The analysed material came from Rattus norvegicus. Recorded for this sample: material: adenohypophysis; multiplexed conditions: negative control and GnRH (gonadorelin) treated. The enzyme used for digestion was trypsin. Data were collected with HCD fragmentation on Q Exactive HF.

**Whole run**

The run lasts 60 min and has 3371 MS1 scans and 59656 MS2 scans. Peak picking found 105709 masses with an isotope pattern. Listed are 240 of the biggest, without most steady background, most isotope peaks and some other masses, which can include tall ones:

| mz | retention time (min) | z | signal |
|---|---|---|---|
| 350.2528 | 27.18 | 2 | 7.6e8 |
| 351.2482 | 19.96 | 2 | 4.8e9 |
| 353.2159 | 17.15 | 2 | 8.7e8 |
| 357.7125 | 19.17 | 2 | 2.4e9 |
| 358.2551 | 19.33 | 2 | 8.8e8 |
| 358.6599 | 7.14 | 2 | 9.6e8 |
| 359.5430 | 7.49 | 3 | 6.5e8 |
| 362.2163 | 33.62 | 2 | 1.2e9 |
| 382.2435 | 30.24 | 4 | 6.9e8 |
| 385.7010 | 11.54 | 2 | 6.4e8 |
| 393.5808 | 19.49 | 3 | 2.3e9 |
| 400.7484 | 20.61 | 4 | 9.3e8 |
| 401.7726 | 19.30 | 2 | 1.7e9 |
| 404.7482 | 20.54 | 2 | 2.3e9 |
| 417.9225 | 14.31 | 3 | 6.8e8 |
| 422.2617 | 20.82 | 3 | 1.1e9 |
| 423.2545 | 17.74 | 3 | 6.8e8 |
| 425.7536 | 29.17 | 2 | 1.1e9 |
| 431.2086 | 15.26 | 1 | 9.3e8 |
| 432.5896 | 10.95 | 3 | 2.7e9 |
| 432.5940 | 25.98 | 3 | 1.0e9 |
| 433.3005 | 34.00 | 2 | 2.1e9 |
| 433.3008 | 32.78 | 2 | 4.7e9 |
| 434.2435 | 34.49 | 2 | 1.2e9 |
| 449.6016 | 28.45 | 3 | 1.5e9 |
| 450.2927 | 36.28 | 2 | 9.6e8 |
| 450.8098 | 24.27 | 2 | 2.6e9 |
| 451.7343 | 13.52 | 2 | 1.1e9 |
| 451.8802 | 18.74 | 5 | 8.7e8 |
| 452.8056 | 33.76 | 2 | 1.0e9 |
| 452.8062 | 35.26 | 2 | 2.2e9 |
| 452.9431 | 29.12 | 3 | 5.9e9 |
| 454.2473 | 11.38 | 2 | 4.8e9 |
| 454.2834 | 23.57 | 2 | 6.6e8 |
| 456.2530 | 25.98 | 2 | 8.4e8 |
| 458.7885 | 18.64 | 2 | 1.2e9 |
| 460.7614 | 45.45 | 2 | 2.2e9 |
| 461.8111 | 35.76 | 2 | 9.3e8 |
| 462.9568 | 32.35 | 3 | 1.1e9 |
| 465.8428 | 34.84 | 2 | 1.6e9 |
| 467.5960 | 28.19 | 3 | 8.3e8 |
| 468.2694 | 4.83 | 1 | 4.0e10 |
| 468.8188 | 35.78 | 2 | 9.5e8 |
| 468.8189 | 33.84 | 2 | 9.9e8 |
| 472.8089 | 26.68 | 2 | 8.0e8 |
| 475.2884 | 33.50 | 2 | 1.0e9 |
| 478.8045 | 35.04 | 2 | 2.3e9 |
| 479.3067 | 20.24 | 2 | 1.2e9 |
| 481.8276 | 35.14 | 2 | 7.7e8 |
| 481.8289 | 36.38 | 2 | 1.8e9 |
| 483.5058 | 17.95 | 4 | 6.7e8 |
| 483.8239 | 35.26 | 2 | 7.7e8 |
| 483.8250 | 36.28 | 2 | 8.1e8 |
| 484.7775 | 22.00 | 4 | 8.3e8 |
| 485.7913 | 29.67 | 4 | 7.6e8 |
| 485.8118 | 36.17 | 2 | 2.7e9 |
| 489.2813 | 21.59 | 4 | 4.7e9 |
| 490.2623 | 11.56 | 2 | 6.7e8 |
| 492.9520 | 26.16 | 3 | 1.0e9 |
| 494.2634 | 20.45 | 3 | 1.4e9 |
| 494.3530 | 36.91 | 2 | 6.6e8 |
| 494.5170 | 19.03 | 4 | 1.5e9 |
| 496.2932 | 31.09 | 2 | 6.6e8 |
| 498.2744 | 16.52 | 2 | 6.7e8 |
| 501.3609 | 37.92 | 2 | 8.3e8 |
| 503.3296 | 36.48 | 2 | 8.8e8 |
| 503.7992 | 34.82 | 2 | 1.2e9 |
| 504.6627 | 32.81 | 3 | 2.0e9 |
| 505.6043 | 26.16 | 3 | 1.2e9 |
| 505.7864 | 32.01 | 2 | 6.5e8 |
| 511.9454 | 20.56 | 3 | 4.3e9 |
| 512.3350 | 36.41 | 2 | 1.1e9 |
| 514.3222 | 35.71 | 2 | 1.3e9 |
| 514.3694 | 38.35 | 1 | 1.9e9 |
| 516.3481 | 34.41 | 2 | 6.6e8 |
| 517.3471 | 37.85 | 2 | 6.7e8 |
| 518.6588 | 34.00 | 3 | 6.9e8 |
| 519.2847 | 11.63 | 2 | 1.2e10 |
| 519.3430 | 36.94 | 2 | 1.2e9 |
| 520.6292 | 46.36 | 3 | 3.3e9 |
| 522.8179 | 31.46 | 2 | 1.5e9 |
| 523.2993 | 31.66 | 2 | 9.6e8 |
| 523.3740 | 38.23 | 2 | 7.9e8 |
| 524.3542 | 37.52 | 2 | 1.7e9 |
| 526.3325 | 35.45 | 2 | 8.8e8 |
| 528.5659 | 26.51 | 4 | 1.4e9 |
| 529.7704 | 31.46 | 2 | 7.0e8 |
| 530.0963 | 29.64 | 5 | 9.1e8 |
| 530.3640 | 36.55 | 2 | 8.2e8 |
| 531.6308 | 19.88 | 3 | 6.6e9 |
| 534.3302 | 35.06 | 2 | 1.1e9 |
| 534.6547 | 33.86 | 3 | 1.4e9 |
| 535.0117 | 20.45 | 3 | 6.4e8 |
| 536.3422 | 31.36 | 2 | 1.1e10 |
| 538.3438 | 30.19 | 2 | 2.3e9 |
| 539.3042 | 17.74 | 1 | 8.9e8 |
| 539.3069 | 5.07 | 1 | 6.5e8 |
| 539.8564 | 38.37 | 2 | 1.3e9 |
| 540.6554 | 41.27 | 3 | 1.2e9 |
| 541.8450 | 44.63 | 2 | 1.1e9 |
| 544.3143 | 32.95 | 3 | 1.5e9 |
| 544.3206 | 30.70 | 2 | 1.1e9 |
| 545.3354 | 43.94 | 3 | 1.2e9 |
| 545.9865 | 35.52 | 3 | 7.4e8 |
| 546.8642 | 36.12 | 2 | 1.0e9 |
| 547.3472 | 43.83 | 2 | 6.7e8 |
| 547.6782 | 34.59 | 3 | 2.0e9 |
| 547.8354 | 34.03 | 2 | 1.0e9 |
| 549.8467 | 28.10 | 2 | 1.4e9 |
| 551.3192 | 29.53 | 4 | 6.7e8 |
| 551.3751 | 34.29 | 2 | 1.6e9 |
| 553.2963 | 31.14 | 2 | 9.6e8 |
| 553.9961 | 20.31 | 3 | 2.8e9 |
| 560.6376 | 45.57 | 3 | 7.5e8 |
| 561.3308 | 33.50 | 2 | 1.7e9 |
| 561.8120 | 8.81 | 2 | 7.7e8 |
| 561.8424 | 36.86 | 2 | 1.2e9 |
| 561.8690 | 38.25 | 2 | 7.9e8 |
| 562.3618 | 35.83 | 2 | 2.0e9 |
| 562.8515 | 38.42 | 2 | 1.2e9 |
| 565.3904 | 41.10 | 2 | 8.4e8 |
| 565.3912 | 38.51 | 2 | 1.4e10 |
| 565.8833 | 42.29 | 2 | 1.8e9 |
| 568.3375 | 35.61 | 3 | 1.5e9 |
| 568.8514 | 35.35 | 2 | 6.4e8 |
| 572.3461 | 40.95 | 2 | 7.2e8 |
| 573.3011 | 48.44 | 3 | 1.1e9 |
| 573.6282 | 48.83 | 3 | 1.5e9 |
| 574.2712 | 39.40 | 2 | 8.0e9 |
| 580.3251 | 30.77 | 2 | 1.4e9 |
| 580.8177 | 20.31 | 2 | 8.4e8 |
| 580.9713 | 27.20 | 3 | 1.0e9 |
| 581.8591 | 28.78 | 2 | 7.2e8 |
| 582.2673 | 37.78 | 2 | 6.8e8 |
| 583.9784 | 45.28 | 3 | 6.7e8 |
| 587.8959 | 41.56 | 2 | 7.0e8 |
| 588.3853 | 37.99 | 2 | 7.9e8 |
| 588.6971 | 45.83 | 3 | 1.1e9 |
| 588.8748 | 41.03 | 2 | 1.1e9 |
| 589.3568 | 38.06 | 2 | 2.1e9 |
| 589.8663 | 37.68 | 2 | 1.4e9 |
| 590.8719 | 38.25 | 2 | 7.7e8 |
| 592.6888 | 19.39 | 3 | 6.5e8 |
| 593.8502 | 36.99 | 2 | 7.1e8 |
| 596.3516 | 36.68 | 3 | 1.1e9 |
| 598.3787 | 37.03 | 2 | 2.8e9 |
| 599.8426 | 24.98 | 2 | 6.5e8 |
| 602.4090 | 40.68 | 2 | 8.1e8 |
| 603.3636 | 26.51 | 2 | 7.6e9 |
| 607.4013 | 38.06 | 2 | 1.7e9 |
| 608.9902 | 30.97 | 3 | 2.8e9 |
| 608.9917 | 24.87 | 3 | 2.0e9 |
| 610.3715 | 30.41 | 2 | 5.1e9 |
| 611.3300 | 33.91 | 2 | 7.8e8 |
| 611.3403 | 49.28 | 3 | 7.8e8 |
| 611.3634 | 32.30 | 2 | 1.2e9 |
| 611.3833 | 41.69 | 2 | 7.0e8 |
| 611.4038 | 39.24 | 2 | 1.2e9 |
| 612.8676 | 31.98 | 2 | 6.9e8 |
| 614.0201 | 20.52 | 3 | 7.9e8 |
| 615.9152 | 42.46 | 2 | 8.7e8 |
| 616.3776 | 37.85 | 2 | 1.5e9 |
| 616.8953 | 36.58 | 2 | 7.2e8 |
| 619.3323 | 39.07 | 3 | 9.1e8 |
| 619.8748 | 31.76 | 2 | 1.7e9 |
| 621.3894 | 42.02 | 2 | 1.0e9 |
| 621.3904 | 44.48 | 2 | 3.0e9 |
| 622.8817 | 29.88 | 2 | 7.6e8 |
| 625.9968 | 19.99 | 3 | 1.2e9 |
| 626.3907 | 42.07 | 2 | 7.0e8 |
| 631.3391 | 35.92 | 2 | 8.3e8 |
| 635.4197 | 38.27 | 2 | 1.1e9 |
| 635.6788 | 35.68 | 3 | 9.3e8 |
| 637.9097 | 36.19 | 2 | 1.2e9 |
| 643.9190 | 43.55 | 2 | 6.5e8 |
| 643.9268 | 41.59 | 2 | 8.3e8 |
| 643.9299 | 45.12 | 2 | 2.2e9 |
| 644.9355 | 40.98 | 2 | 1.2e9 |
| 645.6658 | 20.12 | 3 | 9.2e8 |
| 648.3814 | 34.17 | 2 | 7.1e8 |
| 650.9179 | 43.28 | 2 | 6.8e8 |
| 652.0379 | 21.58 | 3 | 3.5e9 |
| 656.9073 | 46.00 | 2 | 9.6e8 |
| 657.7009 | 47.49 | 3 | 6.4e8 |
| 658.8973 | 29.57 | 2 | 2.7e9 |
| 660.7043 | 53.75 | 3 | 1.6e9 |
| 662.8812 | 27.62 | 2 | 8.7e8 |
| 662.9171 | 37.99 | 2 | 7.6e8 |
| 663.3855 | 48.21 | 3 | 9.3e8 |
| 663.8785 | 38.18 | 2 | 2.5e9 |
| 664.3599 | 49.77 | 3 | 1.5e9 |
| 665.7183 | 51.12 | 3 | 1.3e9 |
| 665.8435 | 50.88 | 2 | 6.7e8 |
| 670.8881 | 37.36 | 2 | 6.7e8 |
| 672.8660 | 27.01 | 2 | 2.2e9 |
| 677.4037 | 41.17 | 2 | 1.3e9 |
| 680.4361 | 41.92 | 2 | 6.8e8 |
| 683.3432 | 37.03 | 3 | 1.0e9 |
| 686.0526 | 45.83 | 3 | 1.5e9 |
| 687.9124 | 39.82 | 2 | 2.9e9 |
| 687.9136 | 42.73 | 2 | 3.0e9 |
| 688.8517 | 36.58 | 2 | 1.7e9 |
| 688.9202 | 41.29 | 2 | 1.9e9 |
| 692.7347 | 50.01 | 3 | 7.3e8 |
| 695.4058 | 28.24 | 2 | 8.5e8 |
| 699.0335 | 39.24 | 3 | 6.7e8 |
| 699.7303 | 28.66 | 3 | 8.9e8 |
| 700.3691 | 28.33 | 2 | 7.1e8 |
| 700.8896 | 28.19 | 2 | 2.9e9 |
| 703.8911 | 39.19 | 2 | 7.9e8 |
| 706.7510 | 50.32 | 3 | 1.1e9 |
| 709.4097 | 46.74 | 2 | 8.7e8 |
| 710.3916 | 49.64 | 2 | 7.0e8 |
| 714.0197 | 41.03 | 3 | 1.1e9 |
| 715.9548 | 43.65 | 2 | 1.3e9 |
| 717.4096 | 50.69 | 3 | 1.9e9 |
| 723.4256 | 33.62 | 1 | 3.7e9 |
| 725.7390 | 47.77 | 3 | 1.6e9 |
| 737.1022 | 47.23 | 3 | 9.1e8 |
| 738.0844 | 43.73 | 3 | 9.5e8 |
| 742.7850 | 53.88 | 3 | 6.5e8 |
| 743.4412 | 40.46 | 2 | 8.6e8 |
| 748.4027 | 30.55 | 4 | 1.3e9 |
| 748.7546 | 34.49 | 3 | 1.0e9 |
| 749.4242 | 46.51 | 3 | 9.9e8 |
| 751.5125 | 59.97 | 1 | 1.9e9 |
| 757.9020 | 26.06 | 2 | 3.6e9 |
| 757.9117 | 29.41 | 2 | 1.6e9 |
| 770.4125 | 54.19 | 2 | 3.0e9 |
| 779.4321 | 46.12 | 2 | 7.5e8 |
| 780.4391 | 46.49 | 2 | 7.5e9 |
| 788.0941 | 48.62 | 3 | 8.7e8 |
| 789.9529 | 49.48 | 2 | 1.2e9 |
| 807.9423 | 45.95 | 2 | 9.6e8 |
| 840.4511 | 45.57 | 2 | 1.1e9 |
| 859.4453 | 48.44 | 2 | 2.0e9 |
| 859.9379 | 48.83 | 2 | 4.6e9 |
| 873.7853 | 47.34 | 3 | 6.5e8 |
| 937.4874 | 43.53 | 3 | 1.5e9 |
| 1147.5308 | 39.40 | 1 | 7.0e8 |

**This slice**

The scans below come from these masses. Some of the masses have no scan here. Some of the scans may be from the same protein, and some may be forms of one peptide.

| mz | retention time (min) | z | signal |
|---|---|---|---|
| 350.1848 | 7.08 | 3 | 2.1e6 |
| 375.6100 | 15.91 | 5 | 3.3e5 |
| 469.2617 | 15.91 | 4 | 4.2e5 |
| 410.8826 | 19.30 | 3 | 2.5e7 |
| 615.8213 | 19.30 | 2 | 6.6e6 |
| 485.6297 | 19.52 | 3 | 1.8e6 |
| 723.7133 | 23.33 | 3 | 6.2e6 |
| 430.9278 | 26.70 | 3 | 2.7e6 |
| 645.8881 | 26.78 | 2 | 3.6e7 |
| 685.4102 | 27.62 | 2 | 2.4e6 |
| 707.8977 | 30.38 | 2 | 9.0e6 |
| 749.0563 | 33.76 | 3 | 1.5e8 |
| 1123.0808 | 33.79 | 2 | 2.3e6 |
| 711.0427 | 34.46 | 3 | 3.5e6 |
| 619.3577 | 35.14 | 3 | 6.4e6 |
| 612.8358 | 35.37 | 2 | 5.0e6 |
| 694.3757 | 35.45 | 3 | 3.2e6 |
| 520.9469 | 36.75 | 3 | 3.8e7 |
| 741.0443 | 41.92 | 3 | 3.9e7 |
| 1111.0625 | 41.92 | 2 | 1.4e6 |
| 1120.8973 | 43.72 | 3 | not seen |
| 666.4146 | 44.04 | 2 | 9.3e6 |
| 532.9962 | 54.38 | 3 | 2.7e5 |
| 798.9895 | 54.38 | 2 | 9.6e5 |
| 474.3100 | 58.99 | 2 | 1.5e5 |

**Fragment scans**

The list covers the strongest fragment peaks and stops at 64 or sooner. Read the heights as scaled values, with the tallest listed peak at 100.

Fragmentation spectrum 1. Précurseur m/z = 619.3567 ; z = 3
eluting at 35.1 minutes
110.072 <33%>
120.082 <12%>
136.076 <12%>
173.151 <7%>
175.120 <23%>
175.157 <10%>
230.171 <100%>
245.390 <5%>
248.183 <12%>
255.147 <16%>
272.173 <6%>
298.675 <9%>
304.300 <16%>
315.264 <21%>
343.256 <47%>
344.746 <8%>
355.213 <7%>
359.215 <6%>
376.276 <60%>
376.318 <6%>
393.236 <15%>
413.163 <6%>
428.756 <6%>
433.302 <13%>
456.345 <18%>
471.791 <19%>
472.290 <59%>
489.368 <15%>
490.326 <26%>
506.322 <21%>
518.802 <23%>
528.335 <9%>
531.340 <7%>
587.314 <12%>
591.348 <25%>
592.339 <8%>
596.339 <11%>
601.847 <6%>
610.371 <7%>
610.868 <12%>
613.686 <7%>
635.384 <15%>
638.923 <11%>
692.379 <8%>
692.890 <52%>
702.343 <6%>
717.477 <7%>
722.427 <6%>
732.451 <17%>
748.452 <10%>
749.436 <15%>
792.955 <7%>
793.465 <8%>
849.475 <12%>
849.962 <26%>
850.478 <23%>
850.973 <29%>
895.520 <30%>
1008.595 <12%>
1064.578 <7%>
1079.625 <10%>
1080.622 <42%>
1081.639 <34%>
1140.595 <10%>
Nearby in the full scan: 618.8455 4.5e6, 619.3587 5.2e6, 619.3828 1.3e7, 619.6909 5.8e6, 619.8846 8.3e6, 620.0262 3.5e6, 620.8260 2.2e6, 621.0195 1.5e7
Peak identities: 175.120 -> y1 +R, 272.173 -> y2 +P, 472.290 -> y4 +LS, 587.314 -> y5 +D, 702.343 -> y6 +D, 1140.595 -> y10, 359.215 -> b1 +(tmt)-E, 471.791 -> b4^2 +K(tmt)PE, 528.335 -> b5^2 +L, 635.384 -> b7^2 +VD, 692.890 -> b8^2 +D, 749.436 -> b9^2 +L, 792.955 -> b10^2 +S, 255.147 -> y2-NH3, 613.686 -> prec-NH3^3, 230.171 -> cleaved tag
Best candidate: (tmt)-EK(tmt)PELVDDLSPR (99%)
From: Protein piccolo (Pclo, Q9JKS6)

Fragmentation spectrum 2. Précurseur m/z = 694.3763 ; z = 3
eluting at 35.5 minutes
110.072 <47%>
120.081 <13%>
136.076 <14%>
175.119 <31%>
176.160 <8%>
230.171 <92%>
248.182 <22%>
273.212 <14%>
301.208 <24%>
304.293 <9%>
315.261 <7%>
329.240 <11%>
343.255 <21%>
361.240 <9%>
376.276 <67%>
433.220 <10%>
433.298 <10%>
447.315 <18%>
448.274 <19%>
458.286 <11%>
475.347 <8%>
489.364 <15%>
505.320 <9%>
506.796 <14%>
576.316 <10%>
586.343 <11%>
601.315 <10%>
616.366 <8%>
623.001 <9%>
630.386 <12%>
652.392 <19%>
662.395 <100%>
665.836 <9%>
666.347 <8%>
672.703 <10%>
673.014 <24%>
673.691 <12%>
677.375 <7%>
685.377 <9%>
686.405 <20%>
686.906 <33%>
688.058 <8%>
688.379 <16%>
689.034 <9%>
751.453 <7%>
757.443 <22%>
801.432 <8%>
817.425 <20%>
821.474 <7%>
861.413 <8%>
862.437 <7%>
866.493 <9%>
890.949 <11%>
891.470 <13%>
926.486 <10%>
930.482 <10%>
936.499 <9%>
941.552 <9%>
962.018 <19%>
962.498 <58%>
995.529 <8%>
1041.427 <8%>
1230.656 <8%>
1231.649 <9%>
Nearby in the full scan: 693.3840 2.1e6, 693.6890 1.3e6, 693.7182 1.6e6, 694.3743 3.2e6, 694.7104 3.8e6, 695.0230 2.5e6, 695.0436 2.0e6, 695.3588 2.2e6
Peak identities: 376.276 -> y1 +K(tmt), 505.320 -> y2 +E, 652.392 -> y3 +F, 751.453 -> y4 +V, 995.529 -> y6 +DE, 576.316 -> y7^2 +R, 817.425 -> y12^2, 890.949 -> y13^2 +F, 301.208 -> b1 +(tmt)-A, 448.274 -> b2 +F, 616.366 -> b4 +PA, 801.432 -> b6 +AN, 930.482 -> b7 +E, 601.315 -> b9^2 +RD, 665.836 -> b10^2 +E, 273.212 -> a1, 688.379 -> prec-H2O^3, 120.081 -> imm. F, 230.171 -> cleaved tag
Best candidate: (tmt)-AFPAANERDEVFEK(tmt) (99%)
From: Protein piccolo (Pclo, Q9JKS6)

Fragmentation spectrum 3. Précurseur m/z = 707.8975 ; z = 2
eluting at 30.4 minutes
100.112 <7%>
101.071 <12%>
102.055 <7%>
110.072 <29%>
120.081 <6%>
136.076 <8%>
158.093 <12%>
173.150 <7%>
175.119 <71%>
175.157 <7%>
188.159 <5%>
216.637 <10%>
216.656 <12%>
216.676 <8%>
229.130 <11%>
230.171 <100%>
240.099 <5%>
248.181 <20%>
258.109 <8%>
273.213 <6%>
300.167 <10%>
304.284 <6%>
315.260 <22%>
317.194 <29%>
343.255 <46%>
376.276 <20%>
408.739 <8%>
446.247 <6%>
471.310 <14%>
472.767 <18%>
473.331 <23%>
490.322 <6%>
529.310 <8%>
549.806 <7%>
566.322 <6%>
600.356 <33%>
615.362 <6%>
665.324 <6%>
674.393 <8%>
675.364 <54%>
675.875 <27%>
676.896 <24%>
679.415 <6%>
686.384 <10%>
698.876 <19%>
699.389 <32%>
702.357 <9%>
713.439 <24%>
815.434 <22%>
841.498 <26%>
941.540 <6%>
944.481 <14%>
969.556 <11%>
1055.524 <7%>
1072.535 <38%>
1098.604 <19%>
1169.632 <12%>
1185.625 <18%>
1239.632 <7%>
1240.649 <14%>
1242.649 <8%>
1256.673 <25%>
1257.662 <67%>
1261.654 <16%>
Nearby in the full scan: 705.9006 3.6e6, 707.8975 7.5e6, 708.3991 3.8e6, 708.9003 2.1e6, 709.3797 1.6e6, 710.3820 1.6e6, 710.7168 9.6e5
Peak identities: 175.119 -> y1 +R, 317.194 -> y3 +AA, 702.357 -> y6 +QQE, 815.434 -> y7 +L, 944.481 -> y8 +E, 1072.535 -> y9 +Q, 343.255 -> b1 +(tmt)-L, 471.310 -> b2 +Q, 600.356 -> b3 +E, 713.439 -> b4 +L, 841.498 -> b5 +Q, 969.556 -> b6 +Q, 1098.604 -> b7 +E, 1169.632 -> b8 +A, 158.093 -> y1-NH3, 229.130 -> y2-NH3, 300.167 -> y3-NH3, 1055.524 -> y9-NH3, 315.260 -> a1, 699.389 -> prec-NH3^2, 240.099 -> QE-H2O internal, 258.109 -> QE internal, 101.071 -> imm. Q, 102.055 -> imm. E, 230.171 -> cleaved tag
Best candidate: (tmt)-LQELQQEAAR (99%)
From: GRIP and coiled-coil domain-containing protein 1 (Gcc1, A6IEA5)

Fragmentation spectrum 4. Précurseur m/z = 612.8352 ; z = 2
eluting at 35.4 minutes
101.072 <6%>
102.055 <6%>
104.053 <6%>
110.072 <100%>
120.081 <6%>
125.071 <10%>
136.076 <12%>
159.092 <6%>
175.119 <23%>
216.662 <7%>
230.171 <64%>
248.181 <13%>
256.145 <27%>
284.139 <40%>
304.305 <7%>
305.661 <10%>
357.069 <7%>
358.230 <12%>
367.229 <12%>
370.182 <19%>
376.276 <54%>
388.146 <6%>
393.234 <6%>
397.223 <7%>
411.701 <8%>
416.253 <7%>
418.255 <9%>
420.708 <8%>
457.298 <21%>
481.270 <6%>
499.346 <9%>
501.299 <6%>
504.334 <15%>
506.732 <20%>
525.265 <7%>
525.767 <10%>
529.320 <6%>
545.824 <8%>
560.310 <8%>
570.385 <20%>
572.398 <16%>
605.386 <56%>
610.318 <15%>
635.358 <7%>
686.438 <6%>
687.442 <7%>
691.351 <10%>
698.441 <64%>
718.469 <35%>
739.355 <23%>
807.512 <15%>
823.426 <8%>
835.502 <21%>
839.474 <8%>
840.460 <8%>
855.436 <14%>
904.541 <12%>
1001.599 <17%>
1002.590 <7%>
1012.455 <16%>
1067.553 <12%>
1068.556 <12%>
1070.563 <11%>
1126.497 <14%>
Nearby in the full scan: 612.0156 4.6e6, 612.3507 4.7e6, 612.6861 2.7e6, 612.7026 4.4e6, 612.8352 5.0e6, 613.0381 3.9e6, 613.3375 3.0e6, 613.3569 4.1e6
Peak identities: 175.119 -> y1 +R, 393.234 -> b1 +(tmt)-Y, 635.358 -> b3 +LE, 823.426 -> b5 +MG, 102.055 -> imm. E, 104.053 -> imm. M, 136.076 -> imm. Y, 230.171 -> cleaved tag
Best candidate: (tmt)-YLEMGINR (90%)
From: Protein piccolo (Pclo, Q9JKS6)
Probable second peptide in the scan: (tmt)-QVLQHPWITQK(tmt) [z=3] - 376.276 -> y1, 457.298 -> b2, 504.334 -> y2, 570.385 -> b3, 605.386 -> y3, 698.441 -> b4, 718.469 -> y4, 835.502 -> b5, 904.541 -> y5, 1001.599 -> y6

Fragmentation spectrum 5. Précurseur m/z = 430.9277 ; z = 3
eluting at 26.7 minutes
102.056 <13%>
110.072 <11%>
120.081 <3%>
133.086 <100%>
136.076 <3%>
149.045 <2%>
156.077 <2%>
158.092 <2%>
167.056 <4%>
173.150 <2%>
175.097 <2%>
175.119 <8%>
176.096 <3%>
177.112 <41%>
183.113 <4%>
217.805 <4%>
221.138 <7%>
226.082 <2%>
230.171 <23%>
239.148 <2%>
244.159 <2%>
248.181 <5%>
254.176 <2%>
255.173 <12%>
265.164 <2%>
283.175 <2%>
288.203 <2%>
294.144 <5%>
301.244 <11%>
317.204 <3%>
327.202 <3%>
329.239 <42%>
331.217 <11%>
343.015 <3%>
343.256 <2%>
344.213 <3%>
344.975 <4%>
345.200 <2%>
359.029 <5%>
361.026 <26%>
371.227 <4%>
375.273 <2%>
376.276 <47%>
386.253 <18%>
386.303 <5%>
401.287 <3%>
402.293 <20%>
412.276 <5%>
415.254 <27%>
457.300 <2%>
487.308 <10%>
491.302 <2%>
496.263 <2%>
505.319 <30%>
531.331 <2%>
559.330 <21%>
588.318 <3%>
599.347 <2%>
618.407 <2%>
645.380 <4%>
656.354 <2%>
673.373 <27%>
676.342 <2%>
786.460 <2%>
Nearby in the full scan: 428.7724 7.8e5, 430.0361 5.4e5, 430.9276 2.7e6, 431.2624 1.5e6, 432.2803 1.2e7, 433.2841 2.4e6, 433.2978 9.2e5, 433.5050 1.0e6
Peak identities: 376.276 -> y1 +K(tmt), 505.319 -> y2 +E, 618.407 -> y3 +L, 331.217 -> b1 +(tmt)-T, 559.330 -> b3 +VE, 673.373 -> b4 +N, 786.460 -> b5 +L, 487.308 -> y2-H2O, 244.159 -> y2-H2O^2, 412.276 -> b2-H2O, 402.293 -> a2, 531.331 -> a3, 645.380 -> a4, 102.056 -> imm. E, 230.171 -> cleaved tag
Best candidate: (tmt)-TVENLEK(tmt) (95%)
From: Cytosolic purine 5'-nucleotidase (Nt5c2, D3ZMY7)

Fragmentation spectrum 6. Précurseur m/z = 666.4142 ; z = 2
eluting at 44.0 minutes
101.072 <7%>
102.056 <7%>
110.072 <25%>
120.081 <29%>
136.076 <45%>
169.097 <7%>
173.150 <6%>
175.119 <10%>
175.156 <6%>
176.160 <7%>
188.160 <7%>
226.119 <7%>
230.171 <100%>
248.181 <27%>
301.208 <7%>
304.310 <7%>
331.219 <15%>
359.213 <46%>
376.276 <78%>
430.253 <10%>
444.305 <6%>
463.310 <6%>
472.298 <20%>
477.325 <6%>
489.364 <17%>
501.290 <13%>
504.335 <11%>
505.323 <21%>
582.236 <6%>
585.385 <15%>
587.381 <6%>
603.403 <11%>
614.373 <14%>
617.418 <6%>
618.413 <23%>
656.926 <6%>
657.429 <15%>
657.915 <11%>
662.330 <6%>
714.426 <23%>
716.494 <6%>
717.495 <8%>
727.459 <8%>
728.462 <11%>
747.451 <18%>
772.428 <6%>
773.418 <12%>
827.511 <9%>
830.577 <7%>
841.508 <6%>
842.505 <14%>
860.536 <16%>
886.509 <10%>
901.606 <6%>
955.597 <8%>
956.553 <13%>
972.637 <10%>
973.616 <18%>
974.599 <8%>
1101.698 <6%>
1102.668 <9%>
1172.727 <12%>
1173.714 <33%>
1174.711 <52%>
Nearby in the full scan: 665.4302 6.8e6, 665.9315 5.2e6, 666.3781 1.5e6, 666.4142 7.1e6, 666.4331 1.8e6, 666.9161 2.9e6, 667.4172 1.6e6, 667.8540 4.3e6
Peak identities: 376.276 -> y1 +K(tmt), 505.323 -> y2 +E, 618.413 -> y3 +L, 747.451 -> y4 +E, 860.536 -> y5 +L, 973.616 -> y6 +L, 359.213 -> b1 +(tmt)-E, 472.298 -> b2 +L, 585.385 -> b3 +L, 714.426 -> b4 +E, 827.511 -> b5 +L, 956.553 -> b6 +E, 955.597 -> y6-H2O, 331.219 -> a1, 444.305 -> a2, 102.056 -> imm. E, 230.171 -> cleaved tag
Best candidate: (tmt)-ELLELEK(tmt) (99%)
From: Protein piccolo (Pclo, Q9JKS6)
Probable second peptide in the scan: (tmt)-EAALLNLK(tmt) [z=2] - 430.253 -> b2, 489.364 -> y2, 501.290 -> b3, 603.403 -> y3, 614.373 -> b4, 716.494 -> y4, 727.459 -> b5

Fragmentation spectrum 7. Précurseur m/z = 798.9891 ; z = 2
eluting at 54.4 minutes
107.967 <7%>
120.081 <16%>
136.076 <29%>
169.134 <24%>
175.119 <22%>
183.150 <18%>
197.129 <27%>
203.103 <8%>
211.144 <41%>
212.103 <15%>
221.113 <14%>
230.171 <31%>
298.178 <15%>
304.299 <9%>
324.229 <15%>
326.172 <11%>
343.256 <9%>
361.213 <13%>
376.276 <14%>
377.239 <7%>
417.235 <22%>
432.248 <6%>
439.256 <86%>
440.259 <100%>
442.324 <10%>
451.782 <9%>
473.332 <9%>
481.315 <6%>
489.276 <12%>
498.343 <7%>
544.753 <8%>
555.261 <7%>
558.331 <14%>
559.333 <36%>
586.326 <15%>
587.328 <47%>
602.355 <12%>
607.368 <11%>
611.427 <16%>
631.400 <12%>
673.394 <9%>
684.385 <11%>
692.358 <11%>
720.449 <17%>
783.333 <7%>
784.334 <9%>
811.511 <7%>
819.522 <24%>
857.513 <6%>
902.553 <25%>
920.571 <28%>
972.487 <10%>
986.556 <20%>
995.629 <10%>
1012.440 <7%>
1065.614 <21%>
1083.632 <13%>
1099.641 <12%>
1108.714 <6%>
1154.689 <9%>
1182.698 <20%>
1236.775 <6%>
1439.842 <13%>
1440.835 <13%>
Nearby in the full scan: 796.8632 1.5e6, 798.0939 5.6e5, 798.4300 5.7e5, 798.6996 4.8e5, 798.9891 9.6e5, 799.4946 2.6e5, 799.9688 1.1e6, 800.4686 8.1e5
Peak identities: 175.119 -> y1 +R, 498.343 -> y4 +PLL, 611.427 -> y5 +I, 811.511 -> y7 +AE, 995.629 -> y9 +AL, 1108.714 -> y10 +L, 1236.775 -> y11 +Q, 361.213 -> b1 +(tmt)-M, 489.276 -> b2 +Q, 602.355 -> b3 +L, 673.394 -> b4 +A, 857.513 -> b6 +LA, 986.556 -> b7 +E, 1099.641 -> b8 +I, 481.315 -> y4-NH3, 230.171 -> cleaved tag
Best candidate: (tmt)-MQLALAEIPLLR (90%)
From: Putative GTP-binding protein 6 (Gtpbp6, A0A8I5ZU18)

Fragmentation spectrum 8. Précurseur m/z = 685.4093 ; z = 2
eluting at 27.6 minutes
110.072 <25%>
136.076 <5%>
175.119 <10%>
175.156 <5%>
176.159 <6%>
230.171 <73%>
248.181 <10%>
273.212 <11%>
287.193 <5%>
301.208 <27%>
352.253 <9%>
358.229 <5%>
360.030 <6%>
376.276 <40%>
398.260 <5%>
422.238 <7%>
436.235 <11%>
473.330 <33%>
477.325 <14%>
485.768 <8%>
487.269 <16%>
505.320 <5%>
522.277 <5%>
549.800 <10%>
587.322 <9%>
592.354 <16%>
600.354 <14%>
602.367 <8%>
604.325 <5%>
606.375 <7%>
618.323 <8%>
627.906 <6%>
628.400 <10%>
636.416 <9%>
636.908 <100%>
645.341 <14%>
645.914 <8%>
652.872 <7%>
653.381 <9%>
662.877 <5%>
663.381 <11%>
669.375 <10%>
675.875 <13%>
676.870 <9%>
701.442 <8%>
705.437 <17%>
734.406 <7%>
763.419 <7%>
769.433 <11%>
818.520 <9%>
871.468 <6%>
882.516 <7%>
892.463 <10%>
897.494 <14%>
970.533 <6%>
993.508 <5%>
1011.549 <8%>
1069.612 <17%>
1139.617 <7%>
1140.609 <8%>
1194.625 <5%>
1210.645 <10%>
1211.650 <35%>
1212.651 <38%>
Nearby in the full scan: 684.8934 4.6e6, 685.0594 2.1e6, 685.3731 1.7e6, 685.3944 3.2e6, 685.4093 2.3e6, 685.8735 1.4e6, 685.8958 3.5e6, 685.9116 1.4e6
Peak identities: 376.276 -> y1 +K(tmt), 473.330 -> y2 +P, 602.367 -> y3 +E, 701.442 -> y4 +V, 1069.612 -> y8, 301.208 -> b1 +(tmt)-A, 398.260 -> b2 +P, 669.375 -> b5 +VGD, 897.494 -> b7 +VE, 273.212 -> a1, 230.171 -> cleaved tag
Best candidate: (tmt)-APVGDVEPK(tmt) (99%)
From: Protein piccolo (Pclo, Q9JKS6)
Probable second peptide in the scan: (tmt)-GAELYETK(tmt) [z=2] - 358.229 -> b2, 477.325 -> y2, 487.269 -> b3, 600.354 -> b4, 763.419 -> b5, 769.433 -> y4, 882.516 -> y5, 892.463 -> b6, 993.508 -> b7

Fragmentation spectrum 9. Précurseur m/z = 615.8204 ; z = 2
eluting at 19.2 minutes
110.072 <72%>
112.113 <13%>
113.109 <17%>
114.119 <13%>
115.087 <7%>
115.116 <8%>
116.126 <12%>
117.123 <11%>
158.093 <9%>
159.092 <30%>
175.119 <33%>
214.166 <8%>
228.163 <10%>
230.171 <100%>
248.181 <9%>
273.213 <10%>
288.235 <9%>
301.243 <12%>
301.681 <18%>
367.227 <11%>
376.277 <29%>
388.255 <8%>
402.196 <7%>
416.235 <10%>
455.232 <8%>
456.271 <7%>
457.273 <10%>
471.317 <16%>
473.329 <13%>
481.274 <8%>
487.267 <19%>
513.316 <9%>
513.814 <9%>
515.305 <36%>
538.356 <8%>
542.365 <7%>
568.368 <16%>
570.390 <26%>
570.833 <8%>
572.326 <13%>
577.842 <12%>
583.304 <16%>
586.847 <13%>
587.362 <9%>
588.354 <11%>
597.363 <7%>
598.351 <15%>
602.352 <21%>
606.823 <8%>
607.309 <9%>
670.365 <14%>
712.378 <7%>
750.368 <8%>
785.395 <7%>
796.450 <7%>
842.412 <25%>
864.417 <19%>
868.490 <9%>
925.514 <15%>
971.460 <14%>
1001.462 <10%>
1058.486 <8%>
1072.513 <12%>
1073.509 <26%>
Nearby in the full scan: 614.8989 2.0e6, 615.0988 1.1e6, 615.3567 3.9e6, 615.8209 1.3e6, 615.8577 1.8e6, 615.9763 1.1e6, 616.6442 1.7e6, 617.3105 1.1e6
Peak identities: 175.119 -> y1 +R, 750.368 -> y6, 864.417 -> y7 +N, 367.227 -> b1 +(tmt)-H, 481.274 -> b2 +N, 455.232 -> b6^2, 158.093 -> y1-NH3, 606.823 -> prec-H2O^2, 607.309 -> prec-NH3^2, 110.072 -> imm. H, 159.092 -> imm. W, 230.171 -> cleaved tag
Best candidate: (tmt)-HNWGQGFR (99%)
From: Derlin (Derl1, A0A9K3Y8E4)

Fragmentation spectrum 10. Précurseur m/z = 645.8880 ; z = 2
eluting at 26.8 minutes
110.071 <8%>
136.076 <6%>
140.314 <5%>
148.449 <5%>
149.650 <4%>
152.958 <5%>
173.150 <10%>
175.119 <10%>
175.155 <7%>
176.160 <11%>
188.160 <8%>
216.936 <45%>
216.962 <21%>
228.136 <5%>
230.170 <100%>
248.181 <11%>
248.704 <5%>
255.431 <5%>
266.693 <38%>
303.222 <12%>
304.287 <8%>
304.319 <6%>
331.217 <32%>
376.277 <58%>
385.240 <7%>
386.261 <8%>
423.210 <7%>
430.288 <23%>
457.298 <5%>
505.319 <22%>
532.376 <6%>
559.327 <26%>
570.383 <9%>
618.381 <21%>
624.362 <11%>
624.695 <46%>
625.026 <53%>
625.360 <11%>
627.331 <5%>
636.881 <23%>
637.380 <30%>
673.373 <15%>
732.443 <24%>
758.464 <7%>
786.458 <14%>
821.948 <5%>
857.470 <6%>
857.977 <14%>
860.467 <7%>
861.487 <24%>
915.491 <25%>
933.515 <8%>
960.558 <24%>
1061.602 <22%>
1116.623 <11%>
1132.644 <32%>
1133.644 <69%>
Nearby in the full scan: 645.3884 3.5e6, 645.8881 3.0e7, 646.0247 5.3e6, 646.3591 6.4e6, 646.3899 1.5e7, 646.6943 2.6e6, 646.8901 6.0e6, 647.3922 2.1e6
The same neutral mass as scan 5, at another charge and at about the same time. Shared peaks include that scan's b1, b3, b4, b5, y1 and y2.
Peak identities: 376.277 -> y1 +K(tmt), 505.319 -> y2 +E, 732.443 -> y4 +NL, 861.487 -> y5 +E, 960.558 -> y6 +V, 331.217 -> b1 +(tmt)-T, 430.288 -> b2 +V, 559.327 -> b3 +E, 673.373 -> b4 +N, 786.458 -> b5 +L, 915.491 -> b6 +E, 303.222 -> a1, 758.464 -> a5, 636.881 -> prec-H2O^2, 637.380 -> prec-NH3^2, 230.170 -> cleaved tag
Best candidate: (tmt)-TVENLEK(tmt) (99%)
From: Cytosolic purine 5'-nucleotidase (Nt5c2, D3ZMY7)

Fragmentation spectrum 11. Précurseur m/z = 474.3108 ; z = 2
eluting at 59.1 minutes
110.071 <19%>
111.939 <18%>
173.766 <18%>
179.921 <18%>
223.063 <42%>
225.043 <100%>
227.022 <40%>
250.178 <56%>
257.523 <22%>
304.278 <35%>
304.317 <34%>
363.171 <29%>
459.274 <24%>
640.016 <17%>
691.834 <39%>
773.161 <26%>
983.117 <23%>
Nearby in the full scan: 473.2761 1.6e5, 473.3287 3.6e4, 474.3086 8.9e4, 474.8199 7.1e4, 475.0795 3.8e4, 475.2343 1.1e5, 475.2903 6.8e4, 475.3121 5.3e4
Peak identities: none
Best candidate: no reliable match

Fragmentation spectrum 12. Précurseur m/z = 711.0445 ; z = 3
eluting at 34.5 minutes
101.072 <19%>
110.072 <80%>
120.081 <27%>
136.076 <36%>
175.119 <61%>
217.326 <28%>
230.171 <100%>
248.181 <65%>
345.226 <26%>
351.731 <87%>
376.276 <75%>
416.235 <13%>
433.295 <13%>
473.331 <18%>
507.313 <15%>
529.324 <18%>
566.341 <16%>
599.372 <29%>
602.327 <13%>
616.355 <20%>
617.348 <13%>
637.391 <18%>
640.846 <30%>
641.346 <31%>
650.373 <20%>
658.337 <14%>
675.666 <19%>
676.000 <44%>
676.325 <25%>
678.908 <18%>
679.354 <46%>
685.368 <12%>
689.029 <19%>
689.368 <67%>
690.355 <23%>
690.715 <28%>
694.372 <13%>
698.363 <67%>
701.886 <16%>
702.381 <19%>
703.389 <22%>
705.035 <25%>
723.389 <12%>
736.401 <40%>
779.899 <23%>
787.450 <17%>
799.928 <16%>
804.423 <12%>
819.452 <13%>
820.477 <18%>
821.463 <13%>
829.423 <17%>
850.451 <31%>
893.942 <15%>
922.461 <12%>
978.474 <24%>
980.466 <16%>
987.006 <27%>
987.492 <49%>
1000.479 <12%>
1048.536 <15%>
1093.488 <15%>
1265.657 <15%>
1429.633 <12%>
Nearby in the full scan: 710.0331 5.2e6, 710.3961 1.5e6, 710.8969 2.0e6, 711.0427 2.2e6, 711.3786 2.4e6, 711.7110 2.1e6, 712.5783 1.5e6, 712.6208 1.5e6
Peak identities: 175.119 -> y1 +R, 345.226 -> y3 +GL, 736.401 -> y6 +YVE, 980.466 -> y8 +ED, 1429.633 -> y12, 351.731 -> b2^2 +(tmt)-K(tmt)D, 640.846 -> b7^2, 698.363 -> b8^2 +D, 779.899 -> b9^2 +Y, 829.423 -> b10^2 +V, 893.942 -> b11^2 +E, 922.461 -> b12^2 +G, 689.368 -> b8-H2O^2, 705.035 -> prec-H2O^3, 101.072 -> imm. Q, 136.076 -> imm. Y, 230.171 -> cleaved tag, 641.346 -> b7^2 M+1
Best candidate: (tmt)-K(tmt)DQGTYEDYVEGLR (99%)
From: Myosin light polypeptide 6 (Myl6, Q64119)

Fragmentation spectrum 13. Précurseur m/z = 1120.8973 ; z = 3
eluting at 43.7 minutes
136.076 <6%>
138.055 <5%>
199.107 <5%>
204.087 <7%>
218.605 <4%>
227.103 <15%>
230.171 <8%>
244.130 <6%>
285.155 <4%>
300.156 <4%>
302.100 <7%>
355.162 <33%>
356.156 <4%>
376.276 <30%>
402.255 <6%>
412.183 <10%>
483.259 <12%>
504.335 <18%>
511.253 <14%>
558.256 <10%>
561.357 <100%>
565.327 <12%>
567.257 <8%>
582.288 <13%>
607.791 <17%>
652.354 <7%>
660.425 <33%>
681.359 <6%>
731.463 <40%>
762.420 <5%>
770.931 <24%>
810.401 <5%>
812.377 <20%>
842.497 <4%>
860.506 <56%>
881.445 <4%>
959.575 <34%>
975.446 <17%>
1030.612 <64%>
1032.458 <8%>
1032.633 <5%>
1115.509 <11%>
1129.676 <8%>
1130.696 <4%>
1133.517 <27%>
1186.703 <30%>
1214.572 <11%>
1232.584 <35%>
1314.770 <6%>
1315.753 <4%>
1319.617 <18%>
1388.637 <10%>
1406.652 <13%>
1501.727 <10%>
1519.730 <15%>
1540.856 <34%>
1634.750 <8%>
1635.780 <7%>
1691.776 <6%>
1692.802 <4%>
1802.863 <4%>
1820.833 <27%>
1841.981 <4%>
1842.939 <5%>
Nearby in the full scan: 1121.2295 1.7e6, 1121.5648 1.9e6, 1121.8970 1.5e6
Peak identities: 376.276 -> y1 +K(tmt), 504.335 -> y2 +Q, 561.357 -> y3 +G, 660.425 -> y4 +V, 731.463 -> y5 +A, 860.506 -> y6 +E, 959.575 -> y7 +V, 1030.612 -> y8 +A, 1129.676 -> y9 +V, 1186.703 -> y10 +G, 1314.770 -> y11 +Q, 1540.856 -> y13 +PE, 770.931 -> y13^2, 402.255 -> b2 +(tmt)-TA, 652.354 -> b4 +YS, 812.377 -> b5 +C(cam), 975.446 -> b6 +Y, 1133.517 -> b8 +GT, 1232.584 -> b9 +V, 1319.617 -> b10 +S, 1406.652 -> b11 +S, 1519.730 -> b12 +L, 1634.750 -> b13 +N(deam), 1691.776 -> b14 +G, 1820.833 -> b15 +E, 842.497 -> y6-H2O, 762.420 -> y13-NH3^2, 1115.509 -> b8-H2O, 1214.572 -> b9-H2O, 1388.637 -> b11-H2O, 1501.727 -> b12-H2O, 199.107 -> EP-CO internal, 227.103 -> EP internal, 285.155 -> QGV internal, 300.156 -> AVE internal, 302.100 -> N(deam)GE internal, 355.162 -> PEQ internal, 412.183 -> PEQG internal, 511.253 -> PEQGV internal, 582.288 -> PEQGVA internal, 136.076 -> imm. Y, 230.171 -> cleaved tag
Best candidate: (tmt)-TAYSC(cam)YGTVSSLN(deam)GEPEQGVAVEAVGQK(tmt) (98%)
From: Nodal modulator 1 (Nomo1, D3ZSA9)

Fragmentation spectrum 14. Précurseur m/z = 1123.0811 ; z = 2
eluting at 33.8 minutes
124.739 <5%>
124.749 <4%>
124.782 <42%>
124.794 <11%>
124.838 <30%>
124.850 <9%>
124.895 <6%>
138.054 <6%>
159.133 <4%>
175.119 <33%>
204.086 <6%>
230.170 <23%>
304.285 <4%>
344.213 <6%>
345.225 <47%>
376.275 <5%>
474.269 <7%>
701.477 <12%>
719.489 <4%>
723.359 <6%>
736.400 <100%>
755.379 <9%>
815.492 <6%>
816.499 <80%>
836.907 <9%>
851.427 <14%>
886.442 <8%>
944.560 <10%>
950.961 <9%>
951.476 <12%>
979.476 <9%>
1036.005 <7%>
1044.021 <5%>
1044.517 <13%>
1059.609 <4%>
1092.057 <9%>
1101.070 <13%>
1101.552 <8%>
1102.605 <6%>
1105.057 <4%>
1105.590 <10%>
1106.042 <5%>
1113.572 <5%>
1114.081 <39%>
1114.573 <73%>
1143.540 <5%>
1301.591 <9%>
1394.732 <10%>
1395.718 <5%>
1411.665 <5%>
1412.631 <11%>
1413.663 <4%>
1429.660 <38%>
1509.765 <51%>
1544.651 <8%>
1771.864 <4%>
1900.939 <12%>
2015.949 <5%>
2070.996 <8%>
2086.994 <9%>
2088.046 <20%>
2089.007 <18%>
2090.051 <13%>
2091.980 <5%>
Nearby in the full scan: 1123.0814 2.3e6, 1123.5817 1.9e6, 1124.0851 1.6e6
Compared with scan 12, the neutral mass is about 114.04 Da heavier. The peaks in common include that scan's y1, y3, y6 and y12. Shifted by that mass, divided by the ion's charge: that scan's b8^2 to 755.379 (b9^2 here), b9^2 to 836.907 (b10^2 here), b10^2 to 886.442 (b11^2 here), b11^2 to 950.961 (b12^2 here), b12^2 to 979.476 (b13^2 here).
Peak identities: 175.119 -> y1 +R, 345.225 -> y3 +GL, 474.269 -> y4 +E, 736.400 -> y6 +YV, 851.427 -> y7 +D, 1143.540 -> y9 +YE, 1301.591 -> y11 +GT, 1429.660 -> y12 +Q, 951.476 -> y14^2 +K(tmt)D, 344.213 -> b1 +(tmt)-N, 701.477 -> b2 +K(tmt), 816.499 -> b3 +D, 944.560 -> b4 +Q, 1102.605 -> b6 +GT, 1394.732 -> b8 +YE, 1509.765 -> b9 +D, 755.379 -> b9^2, 836.907 -> b10^2 +Y, 1771.864 -> b11 +V, 886.442 -> b11^2, 1900.939 -> b12 +E, 950.961 -> b12^2, 979.476 -> b13^2 +G, 1036.005 -> b14^2 +L, 1411.665 -> y12-H2O, 1412.631 -> y12-NH3, 1114.081 -> prec-H2O^2, 1114.573 -> prec-NH3^2, 230.170 -> cleaved tag
Best candidate: (tmt)-NK(tmt)DQGTYEDYVEGLR (99%)
From: Myosin light polypeptide 6 (Myl6, Q64119)

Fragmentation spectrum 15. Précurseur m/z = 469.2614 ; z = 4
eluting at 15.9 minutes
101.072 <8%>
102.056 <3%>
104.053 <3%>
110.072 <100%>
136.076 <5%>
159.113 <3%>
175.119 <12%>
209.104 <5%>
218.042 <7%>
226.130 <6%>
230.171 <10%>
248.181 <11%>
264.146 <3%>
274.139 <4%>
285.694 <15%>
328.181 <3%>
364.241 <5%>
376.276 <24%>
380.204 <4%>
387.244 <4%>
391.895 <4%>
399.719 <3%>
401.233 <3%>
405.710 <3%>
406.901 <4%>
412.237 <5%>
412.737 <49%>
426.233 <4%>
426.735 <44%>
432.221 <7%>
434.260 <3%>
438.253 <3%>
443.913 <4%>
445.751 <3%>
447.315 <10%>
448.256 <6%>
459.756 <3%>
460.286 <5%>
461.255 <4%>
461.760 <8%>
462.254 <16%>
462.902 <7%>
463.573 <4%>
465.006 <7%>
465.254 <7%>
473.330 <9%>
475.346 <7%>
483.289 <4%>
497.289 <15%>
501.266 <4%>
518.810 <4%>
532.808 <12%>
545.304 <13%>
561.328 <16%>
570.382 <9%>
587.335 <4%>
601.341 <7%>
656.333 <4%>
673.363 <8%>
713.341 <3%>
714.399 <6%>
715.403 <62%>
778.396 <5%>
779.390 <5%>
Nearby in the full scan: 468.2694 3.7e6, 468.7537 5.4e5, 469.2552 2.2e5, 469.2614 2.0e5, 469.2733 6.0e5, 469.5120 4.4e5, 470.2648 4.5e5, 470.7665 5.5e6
Peak identities: 175.119 -> y1 +R, 432.221 -> y3 +QE, 545.304 -> y4 +L, 673.363 -> y5 +Q, 405.710 -> y6^2 +H, 497.289 -> b6^2, 532.808 -> b7^2 +A, 601.341 -> b8^2 +H, 401.233 -> b8^3, 443.913 -> b9^3 +Q, 656.333 -> y5-NH3, 328.181 -> y5-H2O^2, 465.006 -> prec-NH3^4, 101.072 -> imm. Q, 102.056 -> imm. E, 110.072 -> imm. H, 230.171 -> cleaved tag, 465.254 -> prec-NH3^4 M+1
Best candidate: (tmt)-HRLEVEAHQLQER (99%)
From: GRIP and coiled-coil domain-containing protein 1 (Gcc1, A6IEA5)

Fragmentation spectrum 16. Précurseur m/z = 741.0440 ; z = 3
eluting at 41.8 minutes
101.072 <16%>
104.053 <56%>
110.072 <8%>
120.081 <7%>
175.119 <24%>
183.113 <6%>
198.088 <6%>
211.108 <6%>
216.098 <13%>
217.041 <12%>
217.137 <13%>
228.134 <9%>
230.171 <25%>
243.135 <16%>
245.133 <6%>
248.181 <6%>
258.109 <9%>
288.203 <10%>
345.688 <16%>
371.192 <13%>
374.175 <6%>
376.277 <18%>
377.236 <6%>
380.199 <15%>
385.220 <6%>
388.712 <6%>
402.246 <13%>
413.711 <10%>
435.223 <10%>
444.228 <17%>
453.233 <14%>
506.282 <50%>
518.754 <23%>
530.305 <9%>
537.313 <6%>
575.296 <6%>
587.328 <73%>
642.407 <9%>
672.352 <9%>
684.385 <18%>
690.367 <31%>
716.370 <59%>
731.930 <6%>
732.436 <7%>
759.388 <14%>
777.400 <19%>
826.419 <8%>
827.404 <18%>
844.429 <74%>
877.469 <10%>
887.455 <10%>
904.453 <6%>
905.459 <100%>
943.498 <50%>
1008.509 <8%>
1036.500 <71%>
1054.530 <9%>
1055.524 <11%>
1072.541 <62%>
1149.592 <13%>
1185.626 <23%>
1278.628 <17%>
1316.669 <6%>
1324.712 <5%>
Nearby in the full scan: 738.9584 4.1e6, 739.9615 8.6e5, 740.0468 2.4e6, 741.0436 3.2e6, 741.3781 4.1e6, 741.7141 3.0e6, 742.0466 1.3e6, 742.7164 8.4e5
Peak identities: 175.119 -> y1 +R, 288.203 -> y2 +L, 402.246 -> y3 +N, 530.305 -> y4 +Q, 587.328 -> y5 +G, 716.370 -> y6 +E, 844.429 -> y7 +Q, 943.498 -> y8 +V, 1072.541 -> y9 +E, 1185.626 -> y10 +I, 1316.669 -> y11 +M, 377.236 -> b1 +(tmt)-F, 506.282 -> b2 +E, 690.367 -> b4 +PS, 777.400 -> b5 +S, 905.459 -> b6 +Q, 1036.500 -> b7 +M, 1149.592 -> b8 +I, 1278.628 -> b9 +E, 385.220 -> y3-NH3, 826.419 -> y7-H2O, 827.404 -> y7-NH3, 413.711 -> y7-H2O^2, 1054.530 -> y9-H2O, 672.352 -> b4-H2O, 759.388 -> b5-H2O, 887.455 -> b6-H2O, 877.469 -> a6, 1008.509 -> a7, 198.088 -> SQ-H2O internal, 216.098 -> SQ internal, 217.137 -> MI-CO internal, 228.134 -> VQ internal, 243.135 -> IE internal, 245.133 -> MI internal, 258.109 -> QE internal, 374.175 -> MIE internal, 101.072 -> imm. Q, 104.053 -> imm. M, 120.081 -> imm. F, 230.171 -> cleaved tag, 1055.524 -> y9-H2O M+1
Best candidate: (tmt)-FEPSSQMIEVQEGQNLR (99%)
From: Nodal modulator 1 (Nomo1, D3ZSA9)

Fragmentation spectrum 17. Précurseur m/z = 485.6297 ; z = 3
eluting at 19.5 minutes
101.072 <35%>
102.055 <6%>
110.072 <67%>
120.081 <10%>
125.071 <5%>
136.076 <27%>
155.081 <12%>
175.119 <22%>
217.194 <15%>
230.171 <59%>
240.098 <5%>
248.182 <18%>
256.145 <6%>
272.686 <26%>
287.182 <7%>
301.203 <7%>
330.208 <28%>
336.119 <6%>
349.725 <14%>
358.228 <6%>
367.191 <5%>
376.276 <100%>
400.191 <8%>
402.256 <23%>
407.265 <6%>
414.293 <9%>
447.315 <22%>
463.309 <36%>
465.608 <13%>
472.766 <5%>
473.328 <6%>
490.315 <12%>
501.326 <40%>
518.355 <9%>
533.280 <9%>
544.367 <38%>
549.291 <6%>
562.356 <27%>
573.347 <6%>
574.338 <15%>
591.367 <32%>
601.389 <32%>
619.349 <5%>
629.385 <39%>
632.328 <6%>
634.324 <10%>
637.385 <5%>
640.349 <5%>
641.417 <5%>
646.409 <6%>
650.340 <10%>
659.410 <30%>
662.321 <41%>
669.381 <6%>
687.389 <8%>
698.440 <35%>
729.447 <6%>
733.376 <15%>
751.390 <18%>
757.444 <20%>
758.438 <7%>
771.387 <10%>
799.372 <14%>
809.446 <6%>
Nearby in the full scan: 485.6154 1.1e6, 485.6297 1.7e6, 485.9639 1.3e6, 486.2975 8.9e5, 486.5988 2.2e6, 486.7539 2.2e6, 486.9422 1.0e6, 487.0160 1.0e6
Peak identities: 376.276 -> y1 +K(tmt), 447.315 -> y2 +A, 544.367 -> y3 +P, 272.686 -> y3^2, 601.389 -> y4 +G, 698.440 -> y5 +P, 349.725 -> y5^2, 402.256 -> b2 +(tmt)-AT, 501.326 -> b3 +V, 629.385 -> b4 +Q, 757.444 -> b5 +Q, 473.328 -> a3, 729.447 -> a5, 101.072 -> imm. Q, 230.171 -> cleaved tag
Best candidate: (tmt)-ATVQQPGPAK(tmt) (99%)
From: Protein piccolo (Pclo, Q9JKS6)

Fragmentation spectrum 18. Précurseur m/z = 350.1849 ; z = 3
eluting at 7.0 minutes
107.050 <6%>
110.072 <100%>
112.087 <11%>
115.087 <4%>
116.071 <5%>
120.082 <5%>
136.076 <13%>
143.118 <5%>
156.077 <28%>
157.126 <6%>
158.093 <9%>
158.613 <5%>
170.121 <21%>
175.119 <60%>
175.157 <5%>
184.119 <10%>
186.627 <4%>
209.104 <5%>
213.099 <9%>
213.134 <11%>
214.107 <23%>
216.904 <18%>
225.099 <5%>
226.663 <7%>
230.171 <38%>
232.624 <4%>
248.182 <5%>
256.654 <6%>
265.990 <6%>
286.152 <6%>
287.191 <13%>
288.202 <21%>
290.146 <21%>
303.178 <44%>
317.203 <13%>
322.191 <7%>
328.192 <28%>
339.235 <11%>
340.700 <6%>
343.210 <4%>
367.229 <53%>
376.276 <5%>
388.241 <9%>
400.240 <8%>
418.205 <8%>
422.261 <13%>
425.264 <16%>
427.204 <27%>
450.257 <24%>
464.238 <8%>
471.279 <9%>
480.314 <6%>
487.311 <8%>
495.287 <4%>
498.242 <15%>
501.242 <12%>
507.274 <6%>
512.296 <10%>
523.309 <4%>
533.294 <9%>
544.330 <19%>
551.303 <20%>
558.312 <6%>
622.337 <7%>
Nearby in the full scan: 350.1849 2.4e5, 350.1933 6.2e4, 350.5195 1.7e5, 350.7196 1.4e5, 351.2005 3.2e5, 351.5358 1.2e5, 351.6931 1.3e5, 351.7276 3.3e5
Peak identities: 175.119 -> y1 +R, 290.146 -> y2 +D, 427.204 -> y3 +H, 214.107 -> y3^2, 498.242 -> y4 +A, 287.191 -> b1 +(tmt)-G, 450.257 -> b2 +Y, 551.303 -> b3 +T, 622.337 -> b4 +A, 158.093 -> y1-NH3, 533.294 -> b3-H2O, 422.261 -> a2, 523.309 -> a3, 110.072 -> imm. H, 112.087 -> imm. R-NH3, 136.076 -> imm. Y, 230.171 -> cleaved tag
Best candidate: (tmt)-GYTAHDR (99%)
From: cGMP-dependent 3',5'-cyclic phosphodiesterase (Pde2a, Q01062)

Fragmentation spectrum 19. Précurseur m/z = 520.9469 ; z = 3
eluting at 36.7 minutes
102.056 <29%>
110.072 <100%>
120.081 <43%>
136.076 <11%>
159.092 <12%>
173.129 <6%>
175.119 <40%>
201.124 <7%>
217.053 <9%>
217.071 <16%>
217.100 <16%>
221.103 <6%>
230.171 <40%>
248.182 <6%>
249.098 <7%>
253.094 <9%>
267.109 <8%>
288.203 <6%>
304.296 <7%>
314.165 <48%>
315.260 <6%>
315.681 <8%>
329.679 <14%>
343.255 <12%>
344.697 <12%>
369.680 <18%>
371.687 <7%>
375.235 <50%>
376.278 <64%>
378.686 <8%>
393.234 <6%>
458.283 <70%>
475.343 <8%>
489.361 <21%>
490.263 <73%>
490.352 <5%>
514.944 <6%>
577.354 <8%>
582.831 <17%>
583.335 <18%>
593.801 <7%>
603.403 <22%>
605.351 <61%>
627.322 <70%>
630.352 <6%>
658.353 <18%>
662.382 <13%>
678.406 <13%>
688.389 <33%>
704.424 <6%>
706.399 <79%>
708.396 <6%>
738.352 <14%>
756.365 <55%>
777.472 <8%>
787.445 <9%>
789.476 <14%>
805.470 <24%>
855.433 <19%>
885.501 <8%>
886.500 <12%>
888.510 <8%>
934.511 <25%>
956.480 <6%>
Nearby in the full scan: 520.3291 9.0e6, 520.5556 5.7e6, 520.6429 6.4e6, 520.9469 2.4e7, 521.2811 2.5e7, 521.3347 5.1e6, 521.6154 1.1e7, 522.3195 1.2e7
Peak identities: 175.119 -> y1 +R, 288.203 -> y2 +L, 375.235 -> y3 +S, 490.263 -> y4 +D, 627.322 -> y5 +H, 314.165 -> y5^2, 756.365 -> y6 +E, 378.686 -> y6^2, 855.433 -> y7 +V, 956.480 -> y8 +T, 343.255 -> b1 +(tmt)-L, 458.283 -> b2 +D, 605.351 -> b3 +F, 706.399 -> b4 +T, 805.470 -> b5 +V, 934.511 -> b6 +E, 593.801 -> b8^2 +HD, 738.352 -> y6-H2O, 369.680 -> y6-H2O^2, 688.389 -> b4-H2O, 315.260 -> a1, 577.354 -> a3, 678.406 -> a4, 777.472 -> a5, 514.944 -> prec-H2O^3, 173.129 -> TV-CO internal, 201.124 -> TV internal, 249.098 -> EH-H2O internal, 253.094 -> HD internal, 267.109 -> EH internal, 102.056 -> imm. E, 110.072 -> imm. H, 120.081 -> imm. F, 230.171 -> cleaved tag
Best candidate: (tmt)-LDFTVEHDSLR (99%)
From: Nodal modulator 1 (Nomo1, D3ZSA9)

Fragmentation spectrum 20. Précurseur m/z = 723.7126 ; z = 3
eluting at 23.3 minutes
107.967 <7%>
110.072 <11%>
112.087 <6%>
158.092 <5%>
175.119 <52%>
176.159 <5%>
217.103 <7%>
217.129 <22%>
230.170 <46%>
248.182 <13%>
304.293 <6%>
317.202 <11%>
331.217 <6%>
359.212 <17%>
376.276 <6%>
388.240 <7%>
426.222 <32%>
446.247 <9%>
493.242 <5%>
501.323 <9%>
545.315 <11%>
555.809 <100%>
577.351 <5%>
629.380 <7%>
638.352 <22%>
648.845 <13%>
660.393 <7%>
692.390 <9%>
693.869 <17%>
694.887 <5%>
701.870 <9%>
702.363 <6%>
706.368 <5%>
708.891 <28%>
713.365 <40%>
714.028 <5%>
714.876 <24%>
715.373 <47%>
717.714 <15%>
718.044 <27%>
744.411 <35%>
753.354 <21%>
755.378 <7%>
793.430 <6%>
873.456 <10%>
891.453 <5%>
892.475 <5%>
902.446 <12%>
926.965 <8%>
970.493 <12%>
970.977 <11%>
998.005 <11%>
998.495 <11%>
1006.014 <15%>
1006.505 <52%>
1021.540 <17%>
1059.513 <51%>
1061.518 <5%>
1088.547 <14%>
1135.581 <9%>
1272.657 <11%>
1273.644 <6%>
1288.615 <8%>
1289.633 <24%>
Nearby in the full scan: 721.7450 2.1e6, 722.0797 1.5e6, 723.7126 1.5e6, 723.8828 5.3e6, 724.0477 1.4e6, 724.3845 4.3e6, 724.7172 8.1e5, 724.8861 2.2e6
Peak identities: 175.119 -> y1 +R, 493.242 -> y5, 753.354 -> y7 +PY, 555.809 -> y8^2 +K(tmt), 648.845 -> y10^2 +AD, 713.365 -> y11^2 +E, 891.453 -> y14^2 +LQD, 926.965 -> y15^2 +A, 317.202 -> b1 +(tmt)-S, 388.240 -> b2 +A, 501.323 -> b3 +L, 629.380 -> b4 +Q, 744.411 -> b5 +D, 873.456 -> b6 +E, 1059.513 -> b8 +AD, 708.891 -> b9^2 +K(tmt), 998.005 -> b15^2, 158.092 -> y1-NH3, 717.714 -> prec-H2O^3, 718.044 -> prec-NH3^3, 112.087 -> imm. R-NH3, 230.170 -> cleaved tag
Best candidate: (tmt)-SALQDEADK(tmt)PYSSGSR (99%)
From: Protein piccolo (Pclo, Q9JKS6)
Probable second peptide in the scan: (tmt)-ESVFTVEGGHR [z=2] - 426.222 -> y4, 446.247 -> b2, 545.315 -> b3, 755.378 -> y7, 793.430 -> b5, 902.446 -> y8, 1021.540 -> b7, 1088.547 -> y10, 1135.581 -> b9

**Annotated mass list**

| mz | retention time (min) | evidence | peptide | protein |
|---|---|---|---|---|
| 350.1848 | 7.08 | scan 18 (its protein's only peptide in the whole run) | (tmt)-GYTAHDR | Pde2a (rests on one peptide) |
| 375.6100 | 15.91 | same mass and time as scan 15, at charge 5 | (tmt)-HRLEVEAHQLQER | Gcc1 |
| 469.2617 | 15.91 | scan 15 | (tmt)-HRLEVEAHQLQER | Gcc1 |
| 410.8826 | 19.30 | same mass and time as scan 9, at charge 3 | (tmt)-HNWGQGFR | Derl1 |
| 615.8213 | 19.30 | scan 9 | (tmt)-HNWGQGFR | Derl1 |
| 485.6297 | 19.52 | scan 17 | (tmt)-ATVQQPGPAK(tmt) | Pclo |
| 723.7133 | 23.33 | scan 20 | (tmt)-SALQDEADK(tmt)PYSSGSR | Pclo |
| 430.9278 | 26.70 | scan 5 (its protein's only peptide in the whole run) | (tmt)-TVENLEK(tmt) | Nt5c2 (rests on one peptide) |
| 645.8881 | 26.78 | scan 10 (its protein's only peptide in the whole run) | (tmt)-TVENLEK(tmt) | Nt5c2 (rests on one peptide) |
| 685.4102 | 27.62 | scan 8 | (tmt)-APVGDVEPK(tmt) | Pclo |
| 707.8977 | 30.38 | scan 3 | (tmt)-LQELQQEAAR | Gcc1 |
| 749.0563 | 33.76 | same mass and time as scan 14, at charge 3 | (tmt)-NK(tmt)DQGTYEDYVEGLR | Myl6 |
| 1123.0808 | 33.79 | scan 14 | (tmt)-NK(tmt)DQGTYEDYVEGLR | Myl6 |
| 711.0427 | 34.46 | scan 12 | (tmt)-K(tmt)DQGTYEDYVEGLR | Myl6 |
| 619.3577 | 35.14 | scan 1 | (tmt)-EK(tmt)PELVDDLSPR | Pclo |
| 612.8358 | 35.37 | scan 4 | (tmt)-YLEMGINR | Pclo |
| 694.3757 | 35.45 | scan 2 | (tmt)-AFPAANERDEVFEK(tmt) | Pclo |
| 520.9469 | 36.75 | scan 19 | (tmt)-LDFTVEHDSLR | Nomo1 |
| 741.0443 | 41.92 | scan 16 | (tmt)-FEPSSQMIEVQEGQNLR | Nomo1 |
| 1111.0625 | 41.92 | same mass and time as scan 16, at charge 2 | (tmt)-FEPSSQMIEVQEGQNLR | Nomo1 |
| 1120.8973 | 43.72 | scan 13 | (tmt)-TAYSC(cam)YGTVSSLN(deam)GEPEQGVAVEAVGQK(tmt) | Nomo1 |
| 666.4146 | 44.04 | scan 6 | (tmt)-ELLELEK(tmt) | Pclo |
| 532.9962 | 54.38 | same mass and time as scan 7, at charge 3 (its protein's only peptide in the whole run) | (tmt)-MQLALAEIPLLR | Gtpbp6 (rests on one peptide) |
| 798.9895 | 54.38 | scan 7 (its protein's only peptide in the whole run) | (tmt)-MQLALAEIPLLR | Gtpbp6 (rests on one peptide) |
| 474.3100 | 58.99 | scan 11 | no label | - |

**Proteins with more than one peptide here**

- Scans 1, 2, 4, 6, 8, 17 and 20: 7 peptides of Protein piccolo (Pclo, Q9JKS6). These scans cover residues 281-290, 700-708, 1442-1453, 1877-1890, 3164-3170, 3746-3753 and 4219-4234 of its 5085 residues.
- Scans 3 and 15: 2 peptides of GRIP and coiled-coil domain-containing protein 1 (Gcc1, A6IEA5). These scans cover residues 320-329 and 678-690 of its 778 residues.
- Scans 12 and 14: 2 peptides of Myosin light polypeptide 6 (Myl6, Q64119). These scans cover residues 80-94 of its 151 residues.
- Scans 13, 16 and 19: 3 peptides of Nodal modulator 1 (Nomo1, D3ZSA9). These scans cover residues 301-311, 927-943 and 951-978 of its 1230 residues.